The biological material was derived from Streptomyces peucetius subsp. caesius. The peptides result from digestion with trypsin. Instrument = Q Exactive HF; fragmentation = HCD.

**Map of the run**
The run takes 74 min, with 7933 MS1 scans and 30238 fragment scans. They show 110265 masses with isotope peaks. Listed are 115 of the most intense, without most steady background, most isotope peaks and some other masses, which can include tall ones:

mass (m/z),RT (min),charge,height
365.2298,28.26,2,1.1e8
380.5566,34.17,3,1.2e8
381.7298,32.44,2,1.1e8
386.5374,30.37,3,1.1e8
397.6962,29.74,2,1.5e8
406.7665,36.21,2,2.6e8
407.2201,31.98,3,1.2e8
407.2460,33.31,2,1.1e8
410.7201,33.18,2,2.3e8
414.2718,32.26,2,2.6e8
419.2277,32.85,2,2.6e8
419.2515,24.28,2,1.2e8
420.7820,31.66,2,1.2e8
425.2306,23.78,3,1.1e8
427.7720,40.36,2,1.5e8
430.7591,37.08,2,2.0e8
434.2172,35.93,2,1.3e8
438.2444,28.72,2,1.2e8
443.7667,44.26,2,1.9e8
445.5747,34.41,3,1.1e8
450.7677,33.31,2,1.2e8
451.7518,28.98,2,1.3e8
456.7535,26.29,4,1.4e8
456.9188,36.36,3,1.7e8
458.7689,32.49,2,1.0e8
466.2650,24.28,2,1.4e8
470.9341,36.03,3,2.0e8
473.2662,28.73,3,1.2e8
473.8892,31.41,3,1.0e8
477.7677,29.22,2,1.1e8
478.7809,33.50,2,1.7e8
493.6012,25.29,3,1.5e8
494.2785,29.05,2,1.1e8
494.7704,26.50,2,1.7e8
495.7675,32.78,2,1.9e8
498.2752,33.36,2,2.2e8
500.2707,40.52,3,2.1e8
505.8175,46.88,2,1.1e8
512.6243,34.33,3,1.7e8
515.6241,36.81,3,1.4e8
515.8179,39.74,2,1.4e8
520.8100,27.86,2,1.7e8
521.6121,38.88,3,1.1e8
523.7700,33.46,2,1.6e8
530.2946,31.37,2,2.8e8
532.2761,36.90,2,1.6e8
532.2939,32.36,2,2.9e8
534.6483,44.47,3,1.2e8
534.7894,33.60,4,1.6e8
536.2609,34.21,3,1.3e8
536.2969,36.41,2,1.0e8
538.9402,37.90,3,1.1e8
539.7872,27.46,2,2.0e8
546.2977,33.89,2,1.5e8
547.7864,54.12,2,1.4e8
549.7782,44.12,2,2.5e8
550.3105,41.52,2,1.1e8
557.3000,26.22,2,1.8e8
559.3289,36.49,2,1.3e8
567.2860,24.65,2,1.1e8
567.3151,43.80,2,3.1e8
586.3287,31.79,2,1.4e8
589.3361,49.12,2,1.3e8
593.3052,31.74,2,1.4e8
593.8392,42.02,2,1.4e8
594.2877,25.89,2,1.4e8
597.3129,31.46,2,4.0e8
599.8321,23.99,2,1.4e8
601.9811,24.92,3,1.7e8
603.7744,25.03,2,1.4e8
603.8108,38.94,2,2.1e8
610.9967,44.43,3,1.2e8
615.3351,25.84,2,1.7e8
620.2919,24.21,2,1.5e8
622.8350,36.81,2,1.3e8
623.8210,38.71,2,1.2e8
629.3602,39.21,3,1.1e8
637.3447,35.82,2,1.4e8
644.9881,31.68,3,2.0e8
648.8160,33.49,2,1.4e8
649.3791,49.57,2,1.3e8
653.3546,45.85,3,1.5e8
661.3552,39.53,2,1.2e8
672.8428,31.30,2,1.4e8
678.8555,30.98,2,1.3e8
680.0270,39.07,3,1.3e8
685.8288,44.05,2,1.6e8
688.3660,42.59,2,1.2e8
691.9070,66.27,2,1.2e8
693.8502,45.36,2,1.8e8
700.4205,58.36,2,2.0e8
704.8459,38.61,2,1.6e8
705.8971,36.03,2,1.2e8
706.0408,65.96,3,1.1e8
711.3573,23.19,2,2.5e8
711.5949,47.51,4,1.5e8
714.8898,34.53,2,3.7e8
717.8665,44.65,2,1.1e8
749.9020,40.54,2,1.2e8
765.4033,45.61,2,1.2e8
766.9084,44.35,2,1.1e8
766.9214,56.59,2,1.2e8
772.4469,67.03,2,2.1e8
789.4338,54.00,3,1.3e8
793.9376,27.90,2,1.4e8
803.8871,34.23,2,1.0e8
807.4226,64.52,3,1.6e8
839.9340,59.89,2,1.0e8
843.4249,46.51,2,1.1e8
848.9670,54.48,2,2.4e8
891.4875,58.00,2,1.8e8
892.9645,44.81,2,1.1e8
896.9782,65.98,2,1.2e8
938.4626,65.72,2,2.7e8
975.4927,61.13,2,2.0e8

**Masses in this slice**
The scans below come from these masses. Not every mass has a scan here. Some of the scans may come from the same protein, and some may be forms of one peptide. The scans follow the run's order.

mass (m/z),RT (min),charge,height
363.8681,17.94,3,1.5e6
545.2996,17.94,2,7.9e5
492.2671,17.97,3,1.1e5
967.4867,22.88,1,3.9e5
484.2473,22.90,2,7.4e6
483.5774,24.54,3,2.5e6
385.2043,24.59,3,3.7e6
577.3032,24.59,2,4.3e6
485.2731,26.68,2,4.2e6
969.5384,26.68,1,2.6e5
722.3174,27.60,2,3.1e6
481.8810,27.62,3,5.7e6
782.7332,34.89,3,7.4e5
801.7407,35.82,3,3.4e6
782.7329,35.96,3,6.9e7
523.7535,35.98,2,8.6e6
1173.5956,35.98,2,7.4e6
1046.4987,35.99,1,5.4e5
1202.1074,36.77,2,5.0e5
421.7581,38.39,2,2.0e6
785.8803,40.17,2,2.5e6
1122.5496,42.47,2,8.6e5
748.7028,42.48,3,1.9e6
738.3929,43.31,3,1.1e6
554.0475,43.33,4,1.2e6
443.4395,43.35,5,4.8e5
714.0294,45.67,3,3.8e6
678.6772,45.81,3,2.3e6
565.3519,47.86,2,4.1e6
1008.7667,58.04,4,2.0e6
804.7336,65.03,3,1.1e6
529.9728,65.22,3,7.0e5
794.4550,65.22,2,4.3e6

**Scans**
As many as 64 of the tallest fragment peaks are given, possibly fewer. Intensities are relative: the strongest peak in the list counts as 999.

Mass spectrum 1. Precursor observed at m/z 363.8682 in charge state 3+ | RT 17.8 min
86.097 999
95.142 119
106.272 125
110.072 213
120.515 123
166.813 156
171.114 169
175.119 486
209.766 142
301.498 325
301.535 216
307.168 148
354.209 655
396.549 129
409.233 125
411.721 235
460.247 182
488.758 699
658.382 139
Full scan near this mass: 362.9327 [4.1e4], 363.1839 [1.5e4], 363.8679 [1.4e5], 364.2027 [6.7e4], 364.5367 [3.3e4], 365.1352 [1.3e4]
Fragment assignments: 175.119 = y1 +R, 409.233 = y3 +PH, 354.209 = y6++ +AAR, 411.721 = y7++ +D, 460.247 = y8++ +P, 307.168 = y8+++, 488.758 = y9++ +G, 171.114 = b2 +LG, 86.097 = immonium L/I, 110.072 = immonium H
Interpretation: LGPDAARPHR [high, 99%]

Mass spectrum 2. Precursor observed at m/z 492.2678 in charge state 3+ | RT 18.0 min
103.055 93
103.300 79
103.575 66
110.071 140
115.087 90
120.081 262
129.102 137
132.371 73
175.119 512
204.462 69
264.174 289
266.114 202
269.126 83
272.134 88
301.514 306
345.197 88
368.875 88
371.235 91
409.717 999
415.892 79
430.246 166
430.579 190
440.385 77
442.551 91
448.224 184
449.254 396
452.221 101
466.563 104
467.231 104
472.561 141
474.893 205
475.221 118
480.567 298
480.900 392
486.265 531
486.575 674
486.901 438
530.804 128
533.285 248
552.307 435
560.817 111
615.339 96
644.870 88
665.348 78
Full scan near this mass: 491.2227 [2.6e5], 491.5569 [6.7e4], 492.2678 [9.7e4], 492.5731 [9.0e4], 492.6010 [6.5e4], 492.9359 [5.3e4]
Fragment assignments: 175.119 = y1 +R, 371.235 = y3 +PV, 264.174 = y4++ +R, 560.817 = y10++, 644.870 = y12++ +PA, 430.246 = y12+++, 449.254 = y13+++ +G, 452.221 = b5, 665.348 = b7 +GR, 552.307 = y10-NH3++, 266.114 = b3-H2O, 486.265 = p-H2O+++, 430.579 = y12+++ isotope
Interpretation: EGPAPGRPADRPVR [medium, 75%]

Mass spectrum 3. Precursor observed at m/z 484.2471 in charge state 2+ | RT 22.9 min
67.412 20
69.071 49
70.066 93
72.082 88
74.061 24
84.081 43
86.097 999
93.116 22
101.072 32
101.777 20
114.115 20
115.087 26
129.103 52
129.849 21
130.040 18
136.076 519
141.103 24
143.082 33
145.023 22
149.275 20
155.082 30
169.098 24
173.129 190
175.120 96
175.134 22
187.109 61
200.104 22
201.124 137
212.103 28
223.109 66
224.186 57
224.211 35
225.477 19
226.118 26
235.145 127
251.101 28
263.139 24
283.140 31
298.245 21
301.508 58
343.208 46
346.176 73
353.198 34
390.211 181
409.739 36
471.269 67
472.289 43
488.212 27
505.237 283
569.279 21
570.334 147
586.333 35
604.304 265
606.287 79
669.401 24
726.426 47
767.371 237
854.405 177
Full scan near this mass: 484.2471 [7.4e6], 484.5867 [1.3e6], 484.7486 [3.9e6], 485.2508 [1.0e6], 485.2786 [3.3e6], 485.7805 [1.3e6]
Fragment assignments: 175.120 = y1 +R, 390.211 = y3 +QS, 505.237 = y4 +D, 604.304 = y5 +V, 767.371 = y6 +Y, 854.405 = y7 +S, 201.124 = b2 +IS, 488.212 = y4-NH3, 346.176 = b3-H2O, 173.129 = a2, 223.109 = int. SY-CO, 235.145 = int. YV-CO, 251.101 = int. SY, 263.139 = int. YV, 72.082 = immonium V, 86.097 = immonium L/I, 101.072 = immonium Q, 136.076 = immonium Y
Interpretation: ISYVDQSR [high, 99%]

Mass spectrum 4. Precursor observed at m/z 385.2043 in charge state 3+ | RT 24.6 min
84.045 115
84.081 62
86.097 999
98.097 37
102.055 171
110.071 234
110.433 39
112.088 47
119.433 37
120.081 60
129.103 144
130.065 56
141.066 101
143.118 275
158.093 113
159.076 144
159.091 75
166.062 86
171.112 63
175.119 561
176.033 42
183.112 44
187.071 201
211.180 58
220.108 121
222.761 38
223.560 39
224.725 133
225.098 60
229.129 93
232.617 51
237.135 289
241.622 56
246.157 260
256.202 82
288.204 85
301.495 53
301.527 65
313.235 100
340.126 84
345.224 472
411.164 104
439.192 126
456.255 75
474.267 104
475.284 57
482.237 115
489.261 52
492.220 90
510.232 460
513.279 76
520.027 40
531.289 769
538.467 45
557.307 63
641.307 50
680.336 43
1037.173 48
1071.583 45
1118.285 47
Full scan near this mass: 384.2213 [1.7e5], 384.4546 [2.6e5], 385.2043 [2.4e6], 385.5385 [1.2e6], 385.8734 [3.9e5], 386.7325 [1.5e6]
Fragment assignments: 175.119 = y1 +R, 246.157 = y2 +A, 345.224 = y3 +V, 474.267 = y4 +E, 531.289 = y5 +G, 237.135 = b2 +VH, 439.192 = b4 +SD, 510.232 = b5 +A, 680.336 = b7 +LG, 158.093 = y1-NH3, 229.129 = y2-NH3, 456.255 = y4-H2O, 513.279 = y5-H2O, 492.220 = b5-H2O, 482.237 = a5, 143.118 = int. LG-CO, 159.076 = int. DA-CO, 171.112 = int. LG, 187.071 = int. DA, 225.098 = int. HS, 340.126 = int. HSD, 411.164 = int. HSDA, 84.045 = immonium E-H2O, 86.097 = immonium L/I, 102.055 = immonium E, 110.071 = immonium H, 112.088 = immonium R-NH3
Interpretation: VHSDALGEVAR [high, 99%]

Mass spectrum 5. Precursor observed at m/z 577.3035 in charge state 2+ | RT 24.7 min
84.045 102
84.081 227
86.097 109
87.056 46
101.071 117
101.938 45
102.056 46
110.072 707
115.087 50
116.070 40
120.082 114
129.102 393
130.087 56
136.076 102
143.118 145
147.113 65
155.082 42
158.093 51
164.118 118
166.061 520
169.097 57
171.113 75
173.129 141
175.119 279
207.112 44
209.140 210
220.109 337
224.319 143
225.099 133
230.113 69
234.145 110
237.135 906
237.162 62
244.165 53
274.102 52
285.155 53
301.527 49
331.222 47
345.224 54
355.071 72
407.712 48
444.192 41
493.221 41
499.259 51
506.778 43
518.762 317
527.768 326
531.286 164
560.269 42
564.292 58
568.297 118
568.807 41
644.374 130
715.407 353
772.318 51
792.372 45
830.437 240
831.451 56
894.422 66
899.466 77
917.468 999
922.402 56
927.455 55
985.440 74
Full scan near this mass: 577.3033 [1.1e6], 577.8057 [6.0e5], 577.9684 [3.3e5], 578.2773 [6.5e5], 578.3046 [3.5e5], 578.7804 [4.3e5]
Same neutral mass as scan 4, at another charge and at about the same time. Recurring here: scan 4's b2, y1, y3 and y5.
Fragment assignments: 175.119 = y1 +R, 345.224 = y3 +VA, 531.286 = y5 +GE, 644.374 = y6 +L, 715.407 = y7 +A, 830.437 = y8 +D, 917.468 = y9 +S, 527.768 = y10++ +H, 237.135 = b2 +VH, 158.093 = y1-NH3, 899.466 = y9-H2O, 518.762 = y10-H2O++, 209.140 = a2, 568.297 = p-H2O++, 143.118 = int. LG-CO, 171.113 = int. LG, 225.099 = int. HS, 274.102 = int. SDA, 84.045 = immonium E-H2O, 86.097 = immonium L/I, 102.056 = immonium E, 110.072 = immonium H
Interpretation: VHSDALGEVAR [high, 99%]

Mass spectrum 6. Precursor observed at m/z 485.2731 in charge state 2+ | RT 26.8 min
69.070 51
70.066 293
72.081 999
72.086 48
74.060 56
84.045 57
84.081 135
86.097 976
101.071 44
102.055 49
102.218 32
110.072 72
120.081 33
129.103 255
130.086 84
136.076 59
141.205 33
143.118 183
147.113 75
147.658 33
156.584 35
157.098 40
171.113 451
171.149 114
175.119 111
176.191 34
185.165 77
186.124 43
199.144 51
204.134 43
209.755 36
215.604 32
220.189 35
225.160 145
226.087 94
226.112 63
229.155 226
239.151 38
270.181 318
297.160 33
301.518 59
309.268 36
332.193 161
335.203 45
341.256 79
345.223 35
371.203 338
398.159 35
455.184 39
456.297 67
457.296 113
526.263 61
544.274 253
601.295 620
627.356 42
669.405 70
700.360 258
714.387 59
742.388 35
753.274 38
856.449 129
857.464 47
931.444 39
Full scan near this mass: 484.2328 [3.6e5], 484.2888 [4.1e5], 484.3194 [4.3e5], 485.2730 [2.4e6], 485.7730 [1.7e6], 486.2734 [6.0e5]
Fragment assignments: 147.113 = y1 +K, 204.134 = y2 +G, 332.193 = y4 +GA, 544.274 = y6 +PN[+0.9840], 601.295 = y7 +G, 700.360 = y8 +V, 856.449 = y10 +GV, 171.113 = b2 +IG, 270.181 = b3 +V, 129.103 = y1-H2O, 130.086 = y1-NH3, 186.124 = y2-H2O, 143.118 = a2, 157.098 = int. GV, 171.149 = int. VV-CO, 199.144 = int. VV, 70.066 = immonium P, 72.081 = immonium V, 84.081 = immonium K-NH3, 86.097 = immonium L/I
Interpretation: IGVVGPN[+0.9840]GAGK [high, 98%]

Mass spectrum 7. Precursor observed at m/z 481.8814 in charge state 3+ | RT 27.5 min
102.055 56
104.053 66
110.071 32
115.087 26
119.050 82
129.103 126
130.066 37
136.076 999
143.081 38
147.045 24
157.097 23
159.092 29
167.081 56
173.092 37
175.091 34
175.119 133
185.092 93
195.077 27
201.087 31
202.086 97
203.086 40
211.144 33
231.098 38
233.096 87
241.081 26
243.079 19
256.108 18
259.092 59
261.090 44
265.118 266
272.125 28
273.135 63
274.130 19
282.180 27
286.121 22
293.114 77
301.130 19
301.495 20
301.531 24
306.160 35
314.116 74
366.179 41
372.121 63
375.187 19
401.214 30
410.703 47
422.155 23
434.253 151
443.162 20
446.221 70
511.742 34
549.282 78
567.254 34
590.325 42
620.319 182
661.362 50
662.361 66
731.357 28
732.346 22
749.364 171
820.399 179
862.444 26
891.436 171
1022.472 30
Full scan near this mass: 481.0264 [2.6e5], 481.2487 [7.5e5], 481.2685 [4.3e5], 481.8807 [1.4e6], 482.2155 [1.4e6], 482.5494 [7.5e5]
Fragment assignments: 175.119 = y1 +R, 306.160 = y2 +M, 434.253 = y3 +K, 549.282 = y4 +D, 620.319 = y5 +A, 749.364 = y6 +E, 375.187 = y6++, 820.399 = y7 +A, 410.703 = y7++, 891.436 = y8 +A, 446.221 = y8++, 1022.472 = y9 +M, 511.742 = y9++, 293.114 = b2 +YE, 422.155 = b3 +E, 731.357 = y6-H2O, 366.179 = y6-H2O++, 567.254 = y10-H2O++, 265.118 = a2, 115.087 = int. AA-CO, 143.081 = int. AA, 173.092 = int. AE-CO, 175.091 = int. MA-CO, 201.087 = int. AE, 203.086 = int. MA, 231.098 = int. EE-CO, 233.096 = int. EM-CO, 241.081 = int. EE-H2O, 243.079 = int. EM-H2O, 259.092 = int. EE, 261.090 = int. EM, 272.125 = int. AAE, 102.055 = immonium E, 104.053 = immonium M, 136.076 = immonium Y
Interpretation: YEEMAAEADKMR [high, 99%]

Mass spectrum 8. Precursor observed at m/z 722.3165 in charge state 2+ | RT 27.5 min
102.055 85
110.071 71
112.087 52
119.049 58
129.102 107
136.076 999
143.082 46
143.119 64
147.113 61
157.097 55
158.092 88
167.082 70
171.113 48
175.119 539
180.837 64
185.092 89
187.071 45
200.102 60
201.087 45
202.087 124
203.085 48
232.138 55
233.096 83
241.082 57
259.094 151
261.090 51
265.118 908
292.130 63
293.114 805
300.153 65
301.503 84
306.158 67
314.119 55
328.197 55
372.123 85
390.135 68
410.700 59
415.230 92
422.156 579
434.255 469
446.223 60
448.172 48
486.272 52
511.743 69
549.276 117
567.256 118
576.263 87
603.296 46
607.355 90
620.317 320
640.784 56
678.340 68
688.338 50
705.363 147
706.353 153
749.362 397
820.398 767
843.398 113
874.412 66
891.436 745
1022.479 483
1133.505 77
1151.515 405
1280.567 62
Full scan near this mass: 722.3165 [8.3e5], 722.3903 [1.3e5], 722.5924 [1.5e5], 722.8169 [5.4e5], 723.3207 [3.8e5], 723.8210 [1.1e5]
The same neutral mass as scan 7, in a different charge state and at about the same time. Shared peaks include that scan's y5, y6, y7, y7++, y8, y8++, y9 and y9++.
Fragment assignments: 175.119 = y1 +R, 306.158 = y2 +M, 434.255 = y3 +K, 549.276 = y4 +D, 620.317 = y5 +A, 749.362 = y6 +E, 820.398 = y7 +A, 410.700 = y7++, 891.436 = y8 +A, 446.223 = y8++, 1022.479 = y9 +M, 511.743 = y9++, 1151.515 = y10 +E, 576.263 = y10++, 1280.567 = y11 +E, 640.784 = y11++, 293.114 = b2 +YE, 422.156 = b3 +E, 158.092 = y1-NH3, 603.296 = y5-NH3, 874.412 = y8-NH3, 1133.505 = y10-H2O, 567.256 = y10-H2O++, 265.118 = a2, 143.082 = int. AA, 187.071 = int. AD, 201.087 = int. AE, 203.085 = int. MA, 233.096 = int. EM-CO, 241.082 = int. EE-H2O, 259.094 = int. EE, 261.090 = int. EM, 372.123 = int. EEM-H2O, 390.135 = int. EEM, 102.055 = immonium E, 112.087 = immonium R-NH3, 136.076 = immonium Y
Interpretation: YEEMAAEADKMR [high, 99%]

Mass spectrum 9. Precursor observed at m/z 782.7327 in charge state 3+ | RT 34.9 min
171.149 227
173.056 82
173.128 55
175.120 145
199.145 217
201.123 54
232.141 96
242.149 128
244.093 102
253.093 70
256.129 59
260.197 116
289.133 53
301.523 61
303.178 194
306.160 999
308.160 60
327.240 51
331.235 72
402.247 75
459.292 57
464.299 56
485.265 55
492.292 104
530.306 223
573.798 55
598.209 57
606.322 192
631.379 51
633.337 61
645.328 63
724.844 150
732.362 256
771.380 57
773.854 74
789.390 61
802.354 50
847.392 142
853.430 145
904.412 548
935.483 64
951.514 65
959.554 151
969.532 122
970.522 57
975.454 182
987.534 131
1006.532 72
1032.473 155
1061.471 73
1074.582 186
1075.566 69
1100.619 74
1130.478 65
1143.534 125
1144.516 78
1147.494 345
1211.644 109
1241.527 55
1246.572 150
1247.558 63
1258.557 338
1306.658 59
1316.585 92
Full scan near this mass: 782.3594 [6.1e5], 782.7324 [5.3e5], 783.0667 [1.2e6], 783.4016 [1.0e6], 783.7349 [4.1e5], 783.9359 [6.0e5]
Fragment assignments: 175.120 = y1 +R, 232.141 = y2 +G, 303.178 = y3 +A, 402.247 = y4 +V, 530.306 = y5 +Q, 645.328 = y6 +D, 732.362 = y7 +S, 847.392 = y8 +D, 904.412 = y9 +G, 975.454 = y10 +A, 1032.473 = y11 +G, 1147.494 = y12 +D, 1246.572 = y13 +V, 199.145 = b2 +VV, 987.534 = b9, 1100.619 = b10 +I, 1130.478 = y12-NH3, 969.532 = b9-H2O, 970.522 = b9-NH3, 485.265 = b9-H2O++, 171.149 = a2, 173.056 = int. DG, 244.093 = int. DQ
Interpretation: VVITKDETTIVDGAGDSDQVAGR [high, 99%]
Probable co-eluting peptide: LAGLHDGTAVATGAALK/2 at m/z 783.44, with 242.149 = b3, 260.197 = y2, 331.235 = y3, 459.292 = y5, 492.292 = b5, 631.379 = y7, 959.554 = y11, 1006.532 = b11, 1074.582 = y12, 1211.644 = y13

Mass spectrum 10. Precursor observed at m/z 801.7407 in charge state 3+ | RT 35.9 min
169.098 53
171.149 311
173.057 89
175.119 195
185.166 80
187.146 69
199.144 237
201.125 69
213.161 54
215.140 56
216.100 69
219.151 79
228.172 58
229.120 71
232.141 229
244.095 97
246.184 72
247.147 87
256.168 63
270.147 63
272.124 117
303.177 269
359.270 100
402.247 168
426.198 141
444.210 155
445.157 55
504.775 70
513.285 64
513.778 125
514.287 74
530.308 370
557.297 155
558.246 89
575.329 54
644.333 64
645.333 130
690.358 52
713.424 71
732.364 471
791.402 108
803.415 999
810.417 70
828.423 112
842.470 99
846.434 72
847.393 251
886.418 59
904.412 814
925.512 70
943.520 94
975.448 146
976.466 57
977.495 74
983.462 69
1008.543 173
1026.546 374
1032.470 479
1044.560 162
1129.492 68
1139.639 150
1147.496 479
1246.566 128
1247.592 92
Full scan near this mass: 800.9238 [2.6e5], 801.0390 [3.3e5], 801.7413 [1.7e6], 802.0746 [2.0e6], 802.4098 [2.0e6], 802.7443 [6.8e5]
Fragment assignments: 175.119 = y1 +R, 232.141 = y2 +G, 303.177 = y3 +A, 402.247 = y4 +V, 530.308 = y5 +Q, 645.333 = y6 +D, 732.364 = y7 +S, 847.393 = y8 +D, 904.412 = y9 +G, 975.448 = y10 +A, 1032.470 = y11 +G, 1147.496 = y12 +D, 1246.566 = y13 +V, 256.168 = b2 +[+57.0215]-VV, 713.424 = b6, 842.470 = b7 +E, 943.520 = b8 +T, 1044.560 = b9 +T, 513.285 = y5-NH3, 886.418 = y9-H2O, 1129.492 = y12-H2O, 925.512 = b8-H2O, 1026.546 = b9-H2O, 513.778 = b9-H2O++, 1139.639 = b10-H2O, 228.172 = a2, 173.057 = int. DG, 185.166 = int. VI-CO, 187.146 = int. IT-CO, 213.161 = int. VI, 215.140 = int. IT, 216.100 = int. DQ-CO, 244.095 = int. DQ, 272.124 = int. VDG
Interpretation: [+57.0215]-VVITKDETTIVDGAGDSDQVAGR [very low, 35%] or VVITK[+57.0215]DETTIVDGAGDSDQVAGR [very low, 30%] or VVITKD[+57.0215]ETTIVDGAGDSDQVAGR [very low, 5%]

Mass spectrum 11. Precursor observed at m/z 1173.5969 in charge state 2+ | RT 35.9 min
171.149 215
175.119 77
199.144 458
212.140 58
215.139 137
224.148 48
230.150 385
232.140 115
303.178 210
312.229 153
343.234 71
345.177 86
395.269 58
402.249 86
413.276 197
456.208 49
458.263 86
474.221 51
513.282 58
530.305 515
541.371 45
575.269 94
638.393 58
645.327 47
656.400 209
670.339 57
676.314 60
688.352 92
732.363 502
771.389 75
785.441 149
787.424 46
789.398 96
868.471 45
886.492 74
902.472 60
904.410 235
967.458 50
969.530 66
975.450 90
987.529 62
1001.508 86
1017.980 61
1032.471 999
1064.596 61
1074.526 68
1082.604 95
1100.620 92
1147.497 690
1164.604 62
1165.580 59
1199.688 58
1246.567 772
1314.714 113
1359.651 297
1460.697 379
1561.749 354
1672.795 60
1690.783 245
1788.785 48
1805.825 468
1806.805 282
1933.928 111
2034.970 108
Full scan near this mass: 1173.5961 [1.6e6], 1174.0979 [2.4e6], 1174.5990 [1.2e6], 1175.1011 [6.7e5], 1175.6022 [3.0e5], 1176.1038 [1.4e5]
Same neutral mass as scan 9, in a different charge state. Recurring here: that scan's y5, y6, y7, y9, y10, y11, y12 and y13.
Fragment assignments: 175.119 = y1 +R, 232.140 = y2 +G, 303.178 = y3 +A, 402.249 = y4 +V, 530.305 = y5 +Q, 645.327 = y6 +D, 732.363 = y7 +S, 904.410 = y9 +GD, 975.450 = y10 +A, 1032.471 = y11 +G, 1147.497 = y12 +D, 1246.567 = y13 +V, 1359.651 = y14 +I, 1460.697 = y15 +T, 1561.749 = y16 +T, 1690.783 = y17 +E, 1805.825 = y18 +D, 1933.928 = y19 +K, 967.458 = y19++, 2034.970 = y20 +T, 1017.980 = y20++, 1074.526 = y21++ +I, 199.144 = b2 +VV, 312.229 = b3 +I, 413.276 = b4 +T, 541.371 = b5 +K, 656.400 = b6 +D, 785.441 = b7 +E, 886.492 = b8 +T, 987.529 = b9 +T, 1100.620 = b10 +I, 1199.688 = b11 +V, 1314.714 = b12 +D, 513.282 = y5-NH3, 1788.785 = y18-NH3, 395.269 = b4-H2O, 638.393 = b6-H2O, 868.471 = b8-H2O, 969.530 = b9-H2O, 1082.604 = b10-H2O, 171.149 = a2, 212.140 = int. TK-H2O, 215.139 = int. IT, 230.150 = int. TK, 343.234 = int. ITK, 345.177 = int. TKD, 458.263 = int. ITKD, 474.221 = int. TKDE
Interpretation: VVITKDETTIVDGAGDSDQVAGR [high, 99%]

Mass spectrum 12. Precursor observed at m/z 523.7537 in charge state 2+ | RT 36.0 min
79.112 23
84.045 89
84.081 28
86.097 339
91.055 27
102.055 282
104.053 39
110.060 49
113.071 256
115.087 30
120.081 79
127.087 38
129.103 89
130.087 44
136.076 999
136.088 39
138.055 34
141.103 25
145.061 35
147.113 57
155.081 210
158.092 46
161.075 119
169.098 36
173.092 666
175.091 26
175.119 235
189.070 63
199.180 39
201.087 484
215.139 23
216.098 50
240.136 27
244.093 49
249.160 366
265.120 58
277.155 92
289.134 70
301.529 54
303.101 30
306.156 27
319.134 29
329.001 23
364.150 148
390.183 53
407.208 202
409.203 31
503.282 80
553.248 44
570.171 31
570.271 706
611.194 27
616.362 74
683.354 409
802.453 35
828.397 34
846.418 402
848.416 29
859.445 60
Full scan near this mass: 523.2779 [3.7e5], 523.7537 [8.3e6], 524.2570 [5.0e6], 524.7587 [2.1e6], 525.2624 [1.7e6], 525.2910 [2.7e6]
Fragment assignments: 175.119 = y1 +R, 306.156 = y2 +M, 407.208 = y3 +T, 570.271 = y4 +Y, 683.354 = y5 +I, 846.418 = y6 +Y, 201.087 = b2 +AE, 364.150 = b3 +Y, 158.092 = y1-NH3, 289.134 = y2-NH3, 390.183 = y3-NH3, 553.248 = y4-NH3, 173.092 = a2, 249.160 = int. YI-CO, 265.120 = int. YT, 277.155 = int. YI, 84.045 = immonium E-H2O, 86.097 = immonium L/I, 102.055 = immonium E, 104.053 = immonium M, 136.076 = immonium Y
Interpretation: AEYIYTMR [high, 99%]

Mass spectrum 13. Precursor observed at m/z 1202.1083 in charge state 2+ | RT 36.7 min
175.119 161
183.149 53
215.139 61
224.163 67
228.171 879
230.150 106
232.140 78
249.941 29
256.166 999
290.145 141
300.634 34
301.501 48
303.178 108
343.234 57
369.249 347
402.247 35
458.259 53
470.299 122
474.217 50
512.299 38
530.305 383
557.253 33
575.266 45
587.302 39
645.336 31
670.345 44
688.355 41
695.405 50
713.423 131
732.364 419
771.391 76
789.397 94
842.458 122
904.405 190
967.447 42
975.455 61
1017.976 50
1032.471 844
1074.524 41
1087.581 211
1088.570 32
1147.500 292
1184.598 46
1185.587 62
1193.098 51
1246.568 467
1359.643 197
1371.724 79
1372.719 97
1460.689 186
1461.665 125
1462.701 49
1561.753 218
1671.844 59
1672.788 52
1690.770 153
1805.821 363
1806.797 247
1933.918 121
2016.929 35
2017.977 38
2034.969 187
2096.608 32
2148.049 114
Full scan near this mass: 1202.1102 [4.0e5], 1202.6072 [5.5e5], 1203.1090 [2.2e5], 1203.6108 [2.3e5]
Compared with scan 11, this peptide measures about 57.02 Da heavier. The peaks in common include that scan's y16, y17, y18, y19, y19++, y20, y20++ and y21++. Moved by the same mass: scan 11's b2 to 256.166, b3 to 369.249, b4 to 470.299, b6 to 713.423, b7 to 842.458.
Fragment assignments: 175.119 = y1 +R, 232.140 = y2 +G, 303.178 = y3 +A, 402.247 = y4 +V, 530.305 = y5 +Q, 645.336 = y6 +D, 732.364 = y7 +S, 904.405 = y9 +GD, 975.455 = y10 +A, 1032.471 = y11 +G, 1147.500 = y12 +D, 1246.568 = y13 +V, 1359.643 = y14 +I, 1460.689 = y15 +T, 1561.753 = y16 +T, 1690.770 = y17 +E, 1805.821 = y18 +D, 1933.918 = y19 +K, 967.447 = y19++, 2034.969 = y20 +T, 1017.976 = y20++, 2148.049 = y21 +I, 1074.524 = y21++, 256.166 = b2 +[+57.0215]-VV, 369.249 = b3 +I, 470.299 = b4 +T, 713.423 = b6 +KD, 842.458 = b7 +E, 1371.724 = b12, 1671.844 = b16, 1672.788 = y17-H2O, 2016.929 = y20-H2O, 695.405 = b6-H2O, 228.171 = a2, 1193.098 = p-H2O++, 215.139 = int. IT, 230.150 = int. TK, 343.234 = int. ITK, 458.259 = int. ITKD, 474.217 = int. TKDE, 1372.719 = b12 isotope
Interpretation: [+57.0215]-VVITKDETTIVDGAGDSDQVAGR [medium, 70%]

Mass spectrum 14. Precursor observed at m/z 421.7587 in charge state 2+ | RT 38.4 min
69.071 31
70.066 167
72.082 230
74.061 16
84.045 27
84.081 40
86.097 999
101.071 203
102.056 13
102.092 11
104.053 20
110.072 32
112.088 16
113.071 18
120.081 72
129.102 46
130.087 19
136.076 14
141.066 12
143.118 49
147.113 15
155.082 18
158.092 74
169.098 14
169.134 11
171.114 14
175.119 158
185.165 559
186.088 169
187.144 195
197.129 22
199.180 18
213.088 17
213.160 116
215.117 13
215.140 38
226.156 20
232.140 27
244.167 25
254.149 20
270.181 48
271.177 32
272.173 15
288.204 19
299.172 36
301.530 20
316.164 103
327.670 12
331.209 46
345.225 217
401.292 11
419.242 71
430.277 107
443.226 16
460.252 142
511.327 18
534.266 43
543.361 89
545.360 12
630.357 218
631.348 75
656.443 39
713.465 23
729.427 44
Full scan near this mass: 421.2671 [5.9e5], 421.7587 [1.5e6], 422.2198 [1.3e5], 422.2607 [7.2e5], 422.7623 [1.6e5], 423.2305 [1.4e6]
Fragment assignments: 175.119 = y1 +R, 288.204 = y2 +I, 345.225 = y3 +G, 460.252 = y4 +N[+0.9840], 630.357 = y6 +GL, 729.427 = y7 +V, 213.160 = b2 +IV, 270.181 = b3 +G, 158.092 = y1-NH3, 271.177 = y2-NH3, 443.226 = y4-NH3, 185.165 = a2, 143.118 = int. GL-CO, 171.114 = int. GL, 72.082 = immonium V, 86.097 = immonium L/I, 112.088 = immonium R-NH3
Interpretation: IVGLN[+0.9840]GIR [fairly high, 95%]

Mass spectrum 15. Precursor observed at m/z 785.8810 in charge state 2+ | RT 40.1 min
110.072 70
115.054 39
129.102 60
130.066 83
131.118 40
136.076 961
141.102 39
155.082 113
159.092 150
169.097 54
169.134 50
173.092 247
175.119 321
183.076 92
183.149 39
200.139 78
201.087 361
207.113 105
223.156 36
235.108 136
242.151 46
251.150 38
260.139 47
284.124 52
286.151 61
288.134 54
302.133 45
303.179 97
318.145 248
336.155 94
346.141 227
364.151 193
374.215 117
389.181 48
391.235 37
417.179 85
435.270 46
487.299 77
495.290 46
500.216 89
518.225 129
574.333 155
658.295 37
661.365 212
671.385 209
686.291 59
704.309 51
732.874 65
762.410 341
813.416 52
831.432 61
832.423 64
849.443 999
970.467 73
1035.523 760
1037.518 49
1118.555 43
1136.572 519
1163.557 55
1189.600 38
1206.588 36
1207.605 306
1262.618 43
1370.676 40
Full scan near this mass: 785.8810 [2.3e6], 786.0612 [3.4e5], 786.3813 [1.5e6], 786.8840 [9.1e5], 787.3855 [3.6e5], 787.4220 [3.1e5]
Fragment assignments: 175.119 = y1 +R, 303.179 = y2 +Q, 374.215 = y3 +A, 487.299 = y4 +L, 574.333 = y5 +S, 661.365 = y6 +S, 762.410 = y7 +T, 849.443 = y8 +S, 1035.523 = y9 +W, 1136.572 = y10 +T, 1207.605 = y11 +A, 1370.676 = y12 +Y, 201.087 = b2 +EA, 364.151 = b3 +Y, 286.151 = y2-NH3, 831.432 = y8-H2O, 832.423 = y8-NH3, 1118.555 = y10-H2O, 1189.600 = y11-H2O, 183.076 = b2-H2O, 346.141 = b3-H2O, 417.179 = b4-H2O, 518.225 = b5-H2O, 704.309 = b6-H2O, 173.092 = a2, 336.155 = a3, 207.113 = int. AY-CO, 235.108 = int. AY, 260.139 = int. TW-CO, 288.134 = int. TW, 136.076 = immonium Y, 159.092 = immonium W
Interpretation: EAYATWSTSSLAQR [high, 99%]

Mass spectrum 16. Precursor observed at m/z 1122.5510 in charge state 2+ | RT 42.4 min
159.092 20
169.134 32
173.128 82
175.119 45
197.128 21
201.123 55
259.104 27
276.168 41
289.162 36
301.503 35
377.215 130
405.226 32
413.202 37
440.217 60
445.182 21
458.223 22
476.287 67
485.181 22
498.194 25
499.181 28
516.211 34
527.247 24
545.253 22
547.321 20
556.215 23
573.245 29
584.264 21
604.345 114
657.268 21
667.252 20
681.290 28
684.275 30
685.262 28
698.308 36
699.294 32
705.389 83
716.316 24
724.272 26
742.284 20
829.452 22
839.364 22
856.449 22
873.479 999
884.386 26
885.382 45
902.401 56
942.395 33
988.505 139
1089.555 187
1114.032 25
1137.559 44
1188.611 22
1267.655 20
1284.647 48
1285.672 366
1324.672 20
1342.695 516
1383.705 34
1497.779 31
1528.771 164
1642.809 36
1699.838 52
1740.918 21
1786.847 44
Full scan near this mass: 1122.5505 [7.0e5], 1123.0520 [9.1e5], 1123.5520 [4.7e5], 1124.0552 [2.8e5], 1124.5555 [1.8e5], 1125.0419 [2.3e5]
Fragment assignments: 175.119 = y1 +R, 276.168 = y2 +T, 377.215 = y3 +T, 476.287 = y4 +V, 547.321 = y5 +A, 604.345 = y6 +G, 705.389 = y7 +T, 873.479 = y9 +PA, 988.505 = y10 +D, 1089.555 = y11 +T, 1188.611 = y12 +V, 1285.672 = y13 +P, 1342.695 = y14 +G, 1528.771 = y15 +W, 1642.809 = y16 +N, 1699.838 = y17 +G, 1786.847 = y18 +S, 201.123 = b2 +TV, 458.223 = b5 +EGA, 545.253 = b6 +S, 716.316 = b8 +GN, 902.401 = b9 +W, 856.449 = y9-NH3, 1267.655 = y13-H2O, 1324.672 = y14-H2O, 440.217 = b5-H2O, 527.247 = b6-H2O, 584.264 = b7-H2O, 698.308 = b8-H2O, 699.294 = b8-NH3, 884.386 = b9-H2O, 885.382 = b9-NH3, 942.395 = b10-NH3, 173.128 = a2, 1114.032 = p-NH3++, 169.134 = int. PV-CO, 197.128 = int. PV, 259.104 = int. SGN, 413.202 = int. PVTD, 445.182 = int. SGNW, 159.092 = immonium W
Interpretation: TVEGASGNWGPVTDPATGAVTTR [high, 99%]

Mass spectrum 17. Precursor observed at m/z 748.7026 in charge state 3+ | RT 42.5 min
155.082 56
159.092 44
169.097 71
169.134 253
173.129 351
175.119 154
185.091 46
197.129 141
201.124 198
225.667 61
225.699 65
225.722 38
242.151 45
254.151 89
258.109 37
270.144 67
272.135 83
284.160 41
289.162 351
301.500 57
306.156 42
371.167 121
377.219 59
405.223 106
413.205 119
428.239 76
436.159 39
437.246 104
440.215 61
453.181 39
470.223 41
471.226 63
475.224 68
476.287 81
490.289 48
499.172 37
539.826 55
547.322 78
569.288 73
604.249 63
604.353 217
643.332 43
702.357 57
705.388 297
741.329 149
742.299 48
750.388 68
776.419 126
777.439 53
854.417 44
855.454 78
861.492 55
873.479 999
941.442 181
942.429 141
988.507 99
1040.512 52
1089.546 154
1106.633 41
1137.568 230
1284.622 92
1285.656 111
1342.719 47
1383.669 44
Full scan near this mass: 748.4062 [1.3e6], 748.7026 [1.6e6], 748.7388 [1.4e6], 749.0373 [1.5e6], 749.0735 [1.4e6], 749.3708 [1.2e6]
The same neutral mass as scan 16, in a different charge state and at about the same time. Recurring here: that scan's y5, y6, y7, y9, y10, y11, y13 and y14.
Fragment assignments: 175.119 = y1 +R, 377.219 = y3 +TT, 476.287 = y4 +V, 547.322 = y5 +A, 604.353 = y6 +G, 705.388 = y7 +T, 776.419 = y8 +A, 873.479 = y9 +P, 437.246 = y9++, 988.507 = y10 +D, 1089.546 = y11 +T, 1285.656 = y13 +PV, 643.332 = y13++, 1342.719 = y14 +G, 201.124 = b2 +TV, 855.454 = y9-H2O, 428.239 = y9-H2O++, 440.215 = b5-H2O, 173.129 = a2, 155.082 = int. GP, 169.097 = int. PA, 254.151 = int. GPV, 258.109 = int. EGA, 270.144 = int. PAT, 413.205 = int. PVTD, 159.092 = immonium W
Interpretation: TVEGASGNWGPVTDPATGAVTTR [high, 99%]
Probable co-eluting peptide: VPAHVDKIVFPVSIHEADNR/3 at m/z 748.41, with 197.129 = b2, 289.162 = y2, 405.223 = b4, 475.224 = y4, 741.329 = y6, 854.417 = y7, 941.442 = y8, 1040.512 = y9, 1106.633 = b10, 1137.568 = y10

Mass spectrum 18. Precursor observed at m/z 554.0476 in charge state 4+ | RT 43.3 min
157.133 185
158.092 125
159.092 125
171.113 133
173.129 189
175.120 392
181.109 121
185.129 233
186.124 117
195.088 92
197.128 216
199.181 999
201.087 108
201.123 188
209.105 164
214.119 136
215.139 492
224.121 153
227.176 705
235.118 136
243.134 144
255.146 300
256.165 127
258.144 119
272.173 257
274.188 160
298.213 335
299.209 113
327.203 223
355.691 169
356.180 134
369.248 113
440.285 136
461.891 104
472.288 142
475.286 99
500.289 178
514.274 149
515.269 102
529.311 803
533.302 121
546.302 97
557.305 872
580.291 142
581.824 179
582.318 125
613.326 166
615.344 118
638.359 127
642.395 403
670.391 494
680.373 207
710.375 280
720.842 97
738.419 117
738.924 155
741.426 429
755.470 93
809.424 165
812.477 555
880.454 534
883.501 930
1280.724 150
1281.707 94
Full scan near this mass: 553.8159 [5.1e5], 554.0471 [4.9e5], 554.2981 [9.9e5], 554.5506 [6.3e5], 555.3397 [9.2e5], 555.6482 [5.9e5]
Fragment assignments: 175.120 = y1 +R, 272.173 = y2 +P, 472.288 = y4 +SI, 529.311 = y5 +G, 642.395 = y6 +L, 755.470 = y7 +L, 475.286 = y9++ +HG, 1280.724 = y12 +PYA, 243.134 = b2 +EL, 158.092 = y1-NH3, 255.146 = y2-NH3, 580.291 = b5-H2O, 720.842 = b13-H2O++, 215.139 = a2, 258.144 = int. LGS
Interpretation: ELFAHPTHPYAHGLLGSIPR [fairly high, 90%]

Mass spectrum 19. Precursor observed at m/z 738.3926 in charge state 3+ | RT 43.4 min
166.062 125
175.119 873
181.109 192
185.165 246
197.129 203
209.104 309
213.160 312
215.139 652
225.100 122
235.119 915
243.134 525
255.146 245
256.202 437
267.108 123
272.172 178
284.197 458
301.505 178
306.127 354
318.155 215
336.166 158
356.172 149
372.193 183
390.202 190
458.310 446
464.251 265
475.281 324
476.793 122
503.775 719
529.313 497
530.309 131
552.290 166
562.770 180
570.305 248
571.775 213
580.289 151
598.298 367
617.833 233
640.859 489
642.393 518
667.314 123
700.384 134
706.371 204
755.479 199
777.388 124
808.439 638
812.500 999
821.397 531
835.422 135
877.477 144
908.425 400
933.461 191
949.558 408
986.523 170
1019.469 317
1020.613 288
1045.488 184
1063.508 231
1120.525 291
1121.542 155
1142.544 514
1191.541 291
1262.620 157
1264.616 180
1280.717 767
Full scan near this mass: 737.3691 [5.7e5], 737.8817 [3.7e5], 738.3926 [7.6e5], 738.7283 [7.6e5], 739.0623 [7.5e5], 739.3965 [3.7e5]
Same neutral mass as scan 18, at another charge and at about the same time. Recurring here: scan 18's b2, y1, y2, y5, y6, y7, y9++ and y12.
Fragment assignments: 175.119 = y1 +R, 272.172 = y2 +P, 529.313 = y5 +GSI, 642.393 = y6 +L, 755.479 = y7 +L, 812.500 = y8 +G, 949.558 = y9 +H, 475.281 = y9++, 1280.717 = y12 +PYA, 640.859 = y12++, 808.439 = y15++ +PTH, 243.134 = b2 +EL, 390.202 = b3 +F, 598.298 = b5 +AH, 933.461 = b8 +PTH, 1264.616 = b11 +PYA, 255.146 = y2-NH3, 700.384 = y13-H2O++, 372.193 = b3-H2O, 580.289 = b5-H2O, 777.388 = b14-H2O++, 215.139 = a2, 570.305 = a5, 181.109 = int. AH-CO, 209.104 = int. AH, 235.119 = int. HP, 318.155 = int. HPT-H2O, 336.166 = int. HPT, 356.172 = int. FAH
Interpretation: ELFAHPTHPYAHGLLGSIPR [high, 99%]
Probable co-eluting peptide: VLAAGPMETELTSR/2 at m/z 737.89, with 213.160 = b2, 284.197 = b3, 706.371 = y6, 835.422 = y7, 1063.508 = y9, 1120.525 = y10

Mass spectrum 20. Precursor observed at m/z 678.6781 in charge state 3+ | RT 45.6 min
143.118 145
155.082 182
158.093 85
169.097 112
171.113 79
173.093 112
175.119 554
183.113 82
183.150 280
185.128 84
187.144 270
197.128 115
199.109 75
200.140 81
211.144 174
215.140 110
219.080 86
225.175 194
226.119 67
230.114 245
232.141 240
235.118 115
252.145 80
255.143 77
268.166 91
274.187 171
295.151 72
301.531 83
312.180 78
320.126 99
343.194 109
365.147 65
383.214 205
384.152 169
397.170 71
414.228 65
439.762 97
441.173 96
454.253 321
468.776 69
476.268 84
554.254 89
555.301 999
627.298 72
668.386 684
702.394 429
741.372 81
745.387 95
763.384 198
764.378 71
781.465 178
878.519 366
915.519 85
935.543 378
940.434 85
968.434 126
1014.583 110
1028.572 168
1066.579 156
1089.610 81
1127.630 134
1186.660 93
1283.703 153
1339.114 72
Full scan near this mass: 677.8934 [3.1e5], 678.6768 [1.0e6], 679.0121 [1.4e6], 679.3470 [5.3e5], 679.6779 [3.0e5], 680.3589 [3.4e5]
Fragment assignments: 175.119 = y1 +R, 312.180 = y2 +H, 383.214 = y3 +A, 454.253 = y4 +A, 555.301 = y5 +T, 668.386 = y6 +I, 781.465 = y7 +L, 878.519 = y8 +P, 439.762 = y8++, 935.543 = y9 +G, 1066.579 = y10 +M, 171.113 = b2 +IG, 268.166 = b3 +P, 554.254 = b6 +GND, 968.434 = b10, 158.093 = y1-NH3, 295.151 = y2-NH3, 143.118 = a2, 940.434 = a10, 155.082 = int. GP, 173.093 = int. TA, 183.150 = int. PL-CO, 187.144 = int. IT-CO, 197.128 = int. IT-H2O, 199.109 = int. PT, 211.144 = int. PL, 215.140 = int. IT, 384.152 = int. PGND
Interpretation: IGPGNDPTSEMGPLITAAHR [high, 99%]

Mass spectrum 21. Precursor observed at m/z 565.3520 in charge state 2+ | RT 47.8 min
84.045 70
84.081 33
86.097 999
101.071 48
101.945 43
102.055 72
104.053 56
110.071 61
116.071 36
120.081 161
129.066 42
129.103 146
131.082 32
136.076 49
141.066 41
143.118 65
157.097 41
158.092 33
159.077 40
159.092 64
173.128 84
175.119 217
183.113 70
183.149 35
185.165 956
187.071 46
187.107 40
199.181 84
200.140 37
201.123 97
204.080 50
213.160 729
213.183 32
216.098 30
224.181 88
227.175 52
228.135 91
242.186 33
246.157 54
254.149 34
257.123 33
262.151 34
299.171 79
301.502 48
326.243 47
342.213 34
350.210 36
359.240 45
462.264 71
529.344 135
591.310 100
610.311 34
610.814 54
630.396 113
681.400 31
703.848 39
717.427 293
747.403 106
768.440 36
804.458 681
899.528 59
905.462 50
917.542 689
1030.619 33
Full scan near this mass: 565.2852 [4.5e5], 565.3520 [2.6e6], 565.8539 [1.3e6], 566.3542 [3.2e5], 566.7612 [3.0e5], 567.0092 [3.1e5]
Fragment assignments: 175.119 = y1 +R, 246.157 = y2 +A, 359.240 = y3 +L, 529.344 = y5 +GL, 630.396 = y6 +T, 717.427 = y7 +S, 804.458 = y8 +S, 917.542 = y9 +L, 1030.619 = y10 +L, 213.160 = b2 +VL, 326.243 = b3 +L, 158.092 = y1-NH3, 342.213 = y3-NH3, 350.210 = y7-H2O++, 899.528 = y9-H2O, 185.165 = a2, 131.082 = int. TG-CO, 141.066 = int. TG-H2O, 159.077 = int. TG, 173.128 = int. LS-CO, 183.113 = int. LS-H2O, 199.181 = int. LL-CO, 201.123 = int. LS, 227.175 = int. LL, 86.097 = immonium L/I
Interpretation: VLLSSTGLLAR [high, 99%]

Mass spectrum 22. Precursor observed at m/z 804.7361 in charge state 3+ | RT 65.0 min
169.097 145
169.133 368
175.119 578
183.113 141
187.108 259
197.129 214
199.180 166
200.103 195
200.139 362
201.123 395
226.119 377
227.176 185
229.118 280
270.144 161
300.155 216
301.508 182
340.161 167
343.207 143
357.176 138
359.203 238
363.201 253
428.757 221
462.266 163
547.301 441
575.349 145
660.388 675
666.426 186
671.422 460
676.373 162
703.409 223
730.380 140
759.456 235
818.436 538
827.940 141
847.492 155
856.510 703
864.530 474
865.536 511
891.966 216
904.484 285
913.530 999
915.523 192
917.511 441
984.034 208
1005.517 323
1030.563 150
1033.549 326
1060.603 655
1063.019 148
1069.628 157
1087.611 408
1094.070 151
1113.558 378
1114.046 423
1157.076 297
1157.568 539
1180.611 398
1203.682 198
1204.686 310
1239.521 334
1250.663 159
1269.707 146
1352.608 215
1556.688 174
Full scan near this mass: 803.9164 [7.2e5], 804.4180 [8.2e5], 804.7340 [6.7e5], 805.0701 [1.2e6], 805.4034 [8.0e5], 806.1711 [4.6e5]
Fragment assignments: 175.119 = y1 +R, 547.301 = y4 +C[+57.0215]VL, 660.388 = y5 +L, 759.456 = y6 +V, 856.510 = y7 +P, 428.757 = y7++, 913.530 = y8 +G, 1060.603 = y9 +F, 904.484 = y15++, 1005.517 = y17++ +SD, 1113.558 = y19++ +TD, 1157.076 = y20++ +S, 187.108 = b2 +VS, 1239.521 = b11, 1352.608 = b12 +I, 1556.688 = b14 +FG, 1063.019 = b19++, 169.097 = b2-H2O, 270.144 = b3-H2O, 1157.568 = y20++ isotope
Interpretation: VSTDSDAYRDEIFGPVLC[+57.0215]VLR [high, 99%]

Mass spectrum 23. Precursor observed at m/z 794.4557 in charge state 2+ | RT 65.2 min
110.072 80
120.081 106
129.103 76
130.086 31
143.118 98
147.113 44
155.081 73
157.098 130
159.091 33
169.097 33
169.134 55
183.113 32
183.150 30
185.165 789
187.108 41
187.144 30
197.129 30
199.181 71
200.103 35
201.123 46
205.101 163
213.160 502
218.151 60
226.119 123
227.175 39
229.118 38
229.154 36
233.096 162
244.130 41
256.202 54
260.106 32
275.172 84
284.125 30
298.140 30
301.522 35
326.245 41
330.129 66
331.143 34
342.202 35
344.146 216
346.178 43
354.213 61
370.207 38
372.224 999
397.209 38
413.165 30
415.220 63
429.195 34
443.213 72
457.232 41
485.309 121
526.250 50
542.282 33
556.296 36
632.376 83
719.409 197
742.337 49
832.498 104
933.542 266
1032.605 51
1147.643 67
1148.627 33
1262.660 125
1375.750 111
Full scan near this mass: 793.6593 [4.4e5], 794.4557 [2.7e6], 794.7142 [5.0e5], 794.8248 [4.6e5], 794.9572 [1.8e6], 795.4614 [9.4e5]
Fragment assignments: 147.113 = y1 +K, 218.151 = y2 +A, 275.172 = y3 +G, 372.224 = y4 +P, 485.309 = y5 +L, 632.376 = y6 +F, 719.409 = y7 +S, 832.498 = y8 +L, 933.542 = y9 +T, 1032.605 = y10 +V, 1147.643 = y11 +D, 1262.660 = y12 +D, 1375.750 = y13 +L, 213.160 = b2 +VI, 326.245 = b3 +L, 556.296 = b5 +DD, 129.103 = y1-H2O, 130.086 = y1-NH3, 201.123 = y2-NH3, 354.213 = y4-H2O, 185.165 = a2, 155.081 = int. PG, 199.181 = int. IL-CO, 226.119 = int. PGA, 227.175 = int. IL, 229.118 = int. LD, 330.129 = int. DDV, 342.202 = int. ILD, 344.146 = int. LDD, 443.213 = int. LDDV, 457.232 = int. ILDD, 120.081 = immonium F
Interpretation: VILDDVTLSFLPGAK [high, 99%]

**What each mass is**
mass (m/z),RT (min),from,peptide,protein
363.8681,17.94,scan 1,LGPDAARPHR,ettA
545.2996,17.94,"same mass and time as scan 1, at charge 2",LGPDAARPHR,ettA
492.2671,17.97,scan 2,EGPAPGRPADRPVR (uncertain),-
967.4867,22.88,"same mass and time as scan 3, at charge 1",ISYVDQSR,ettA
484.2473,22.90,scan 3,ISYVDQSR,ettA
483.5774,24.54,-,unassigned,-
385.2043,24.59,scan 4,VHSDALGEVAR,mmsA
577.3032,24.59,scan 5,VHSDALGEVAR,mmsA
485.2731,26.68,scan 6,IGVVGPN[+0.9840]GAGK,ettA
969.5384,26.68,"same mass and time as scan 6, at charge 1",IGVVGPN[+0.9840]GAGK,ettA
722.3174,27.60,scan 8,YEEMAAEADKMR,ettA
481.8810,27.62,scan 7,YEEMAAEADKMR,ettA
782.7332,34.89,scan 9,VVITKDETTIVDGAGDSDQVAGR,-
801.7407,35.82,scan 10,[+57.0215]-VVITKDETTIVDGAGDSDQVAGR (only a guess),-
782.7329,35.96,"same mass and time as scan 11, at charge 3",VVITKDETTIVDGAGDSDQVAGR,-
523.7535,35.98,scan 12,AEYIYTMR,ettA
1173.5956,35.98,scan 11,VVITKDETTIVDGAGDSDQVAGR,-
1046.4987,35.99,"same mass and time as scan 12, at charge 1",AEYIYTMR,ettA
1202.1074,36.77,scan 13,[+57.0215]-VVITKDETTIVDGAGDSDQVAGR (uncertain),-
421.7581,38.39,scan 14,IVGLN[+0.9840]GIR,DNA topoisomerase (ATP-hydrolyzing) (A0ABY6ID27)
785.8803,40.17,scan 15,EAYATWSTSSLAQR,mmsA
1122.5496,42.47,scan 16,TVEGASGNWGPVTDPATGAVTTR,mmsA
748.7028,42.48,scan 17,TVEGASGNWGPVTDPATGAVTTR,mmsA
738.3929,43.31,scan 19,ELFAHPTHPYAHGLLGSIPR,-
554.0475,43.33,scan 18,ELFAHPTHPYAHGLLGSIPR,-
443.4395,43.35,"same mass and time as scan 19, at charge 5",ELFAHPTHPYAHGLLGSIPR,-
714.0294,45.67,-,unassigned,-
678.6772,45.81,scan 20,IGPGNDPTSEMGPLITAAHR,mmsA
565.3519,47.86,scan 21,VLLSSTGLLAR,DNA topoisomerase (ATP-hydrolyzing) (A0ABY6ID27)
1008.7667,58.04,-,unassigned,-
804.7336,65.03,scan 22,VSTDSDAYRDEIFGPVLC[+57.0215]VLR,mmsA
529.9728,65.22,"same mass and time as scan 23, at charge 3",VILDDVTLSFLPGAK,ettA
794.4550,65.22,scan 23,VILDDVTLSFLPGAK,ettA

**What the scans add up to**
- Scans 1, 3, 6, 7, 8, 12 and 23: 6 peptides of Energy-dependent translational throttle protein EttA (ettA, A0ABY6I5B5). These scans cover residues 2-9, 19-44, 291-302, 386-393 and 536-545 of its 554 residues.
- Scans 4, 5, 15, 16, 17, 20 and 22: 5 peptides of methylmalonate-semialdehyde dehydrogenase (CoA acylating) (mmsA, A0ABY6I621). These scans cover residues 13-35, 53-66, 95-105, 311-330 and 373-393 of its 500 residues.
- Scans 14 and 21: 2 peptides of DNA topoisomerase (ATP-hydrolyzing) (OGH68_27890, A0ABY6ID27). These scans cover residues 234-241 and 520-530 of its 816 residues.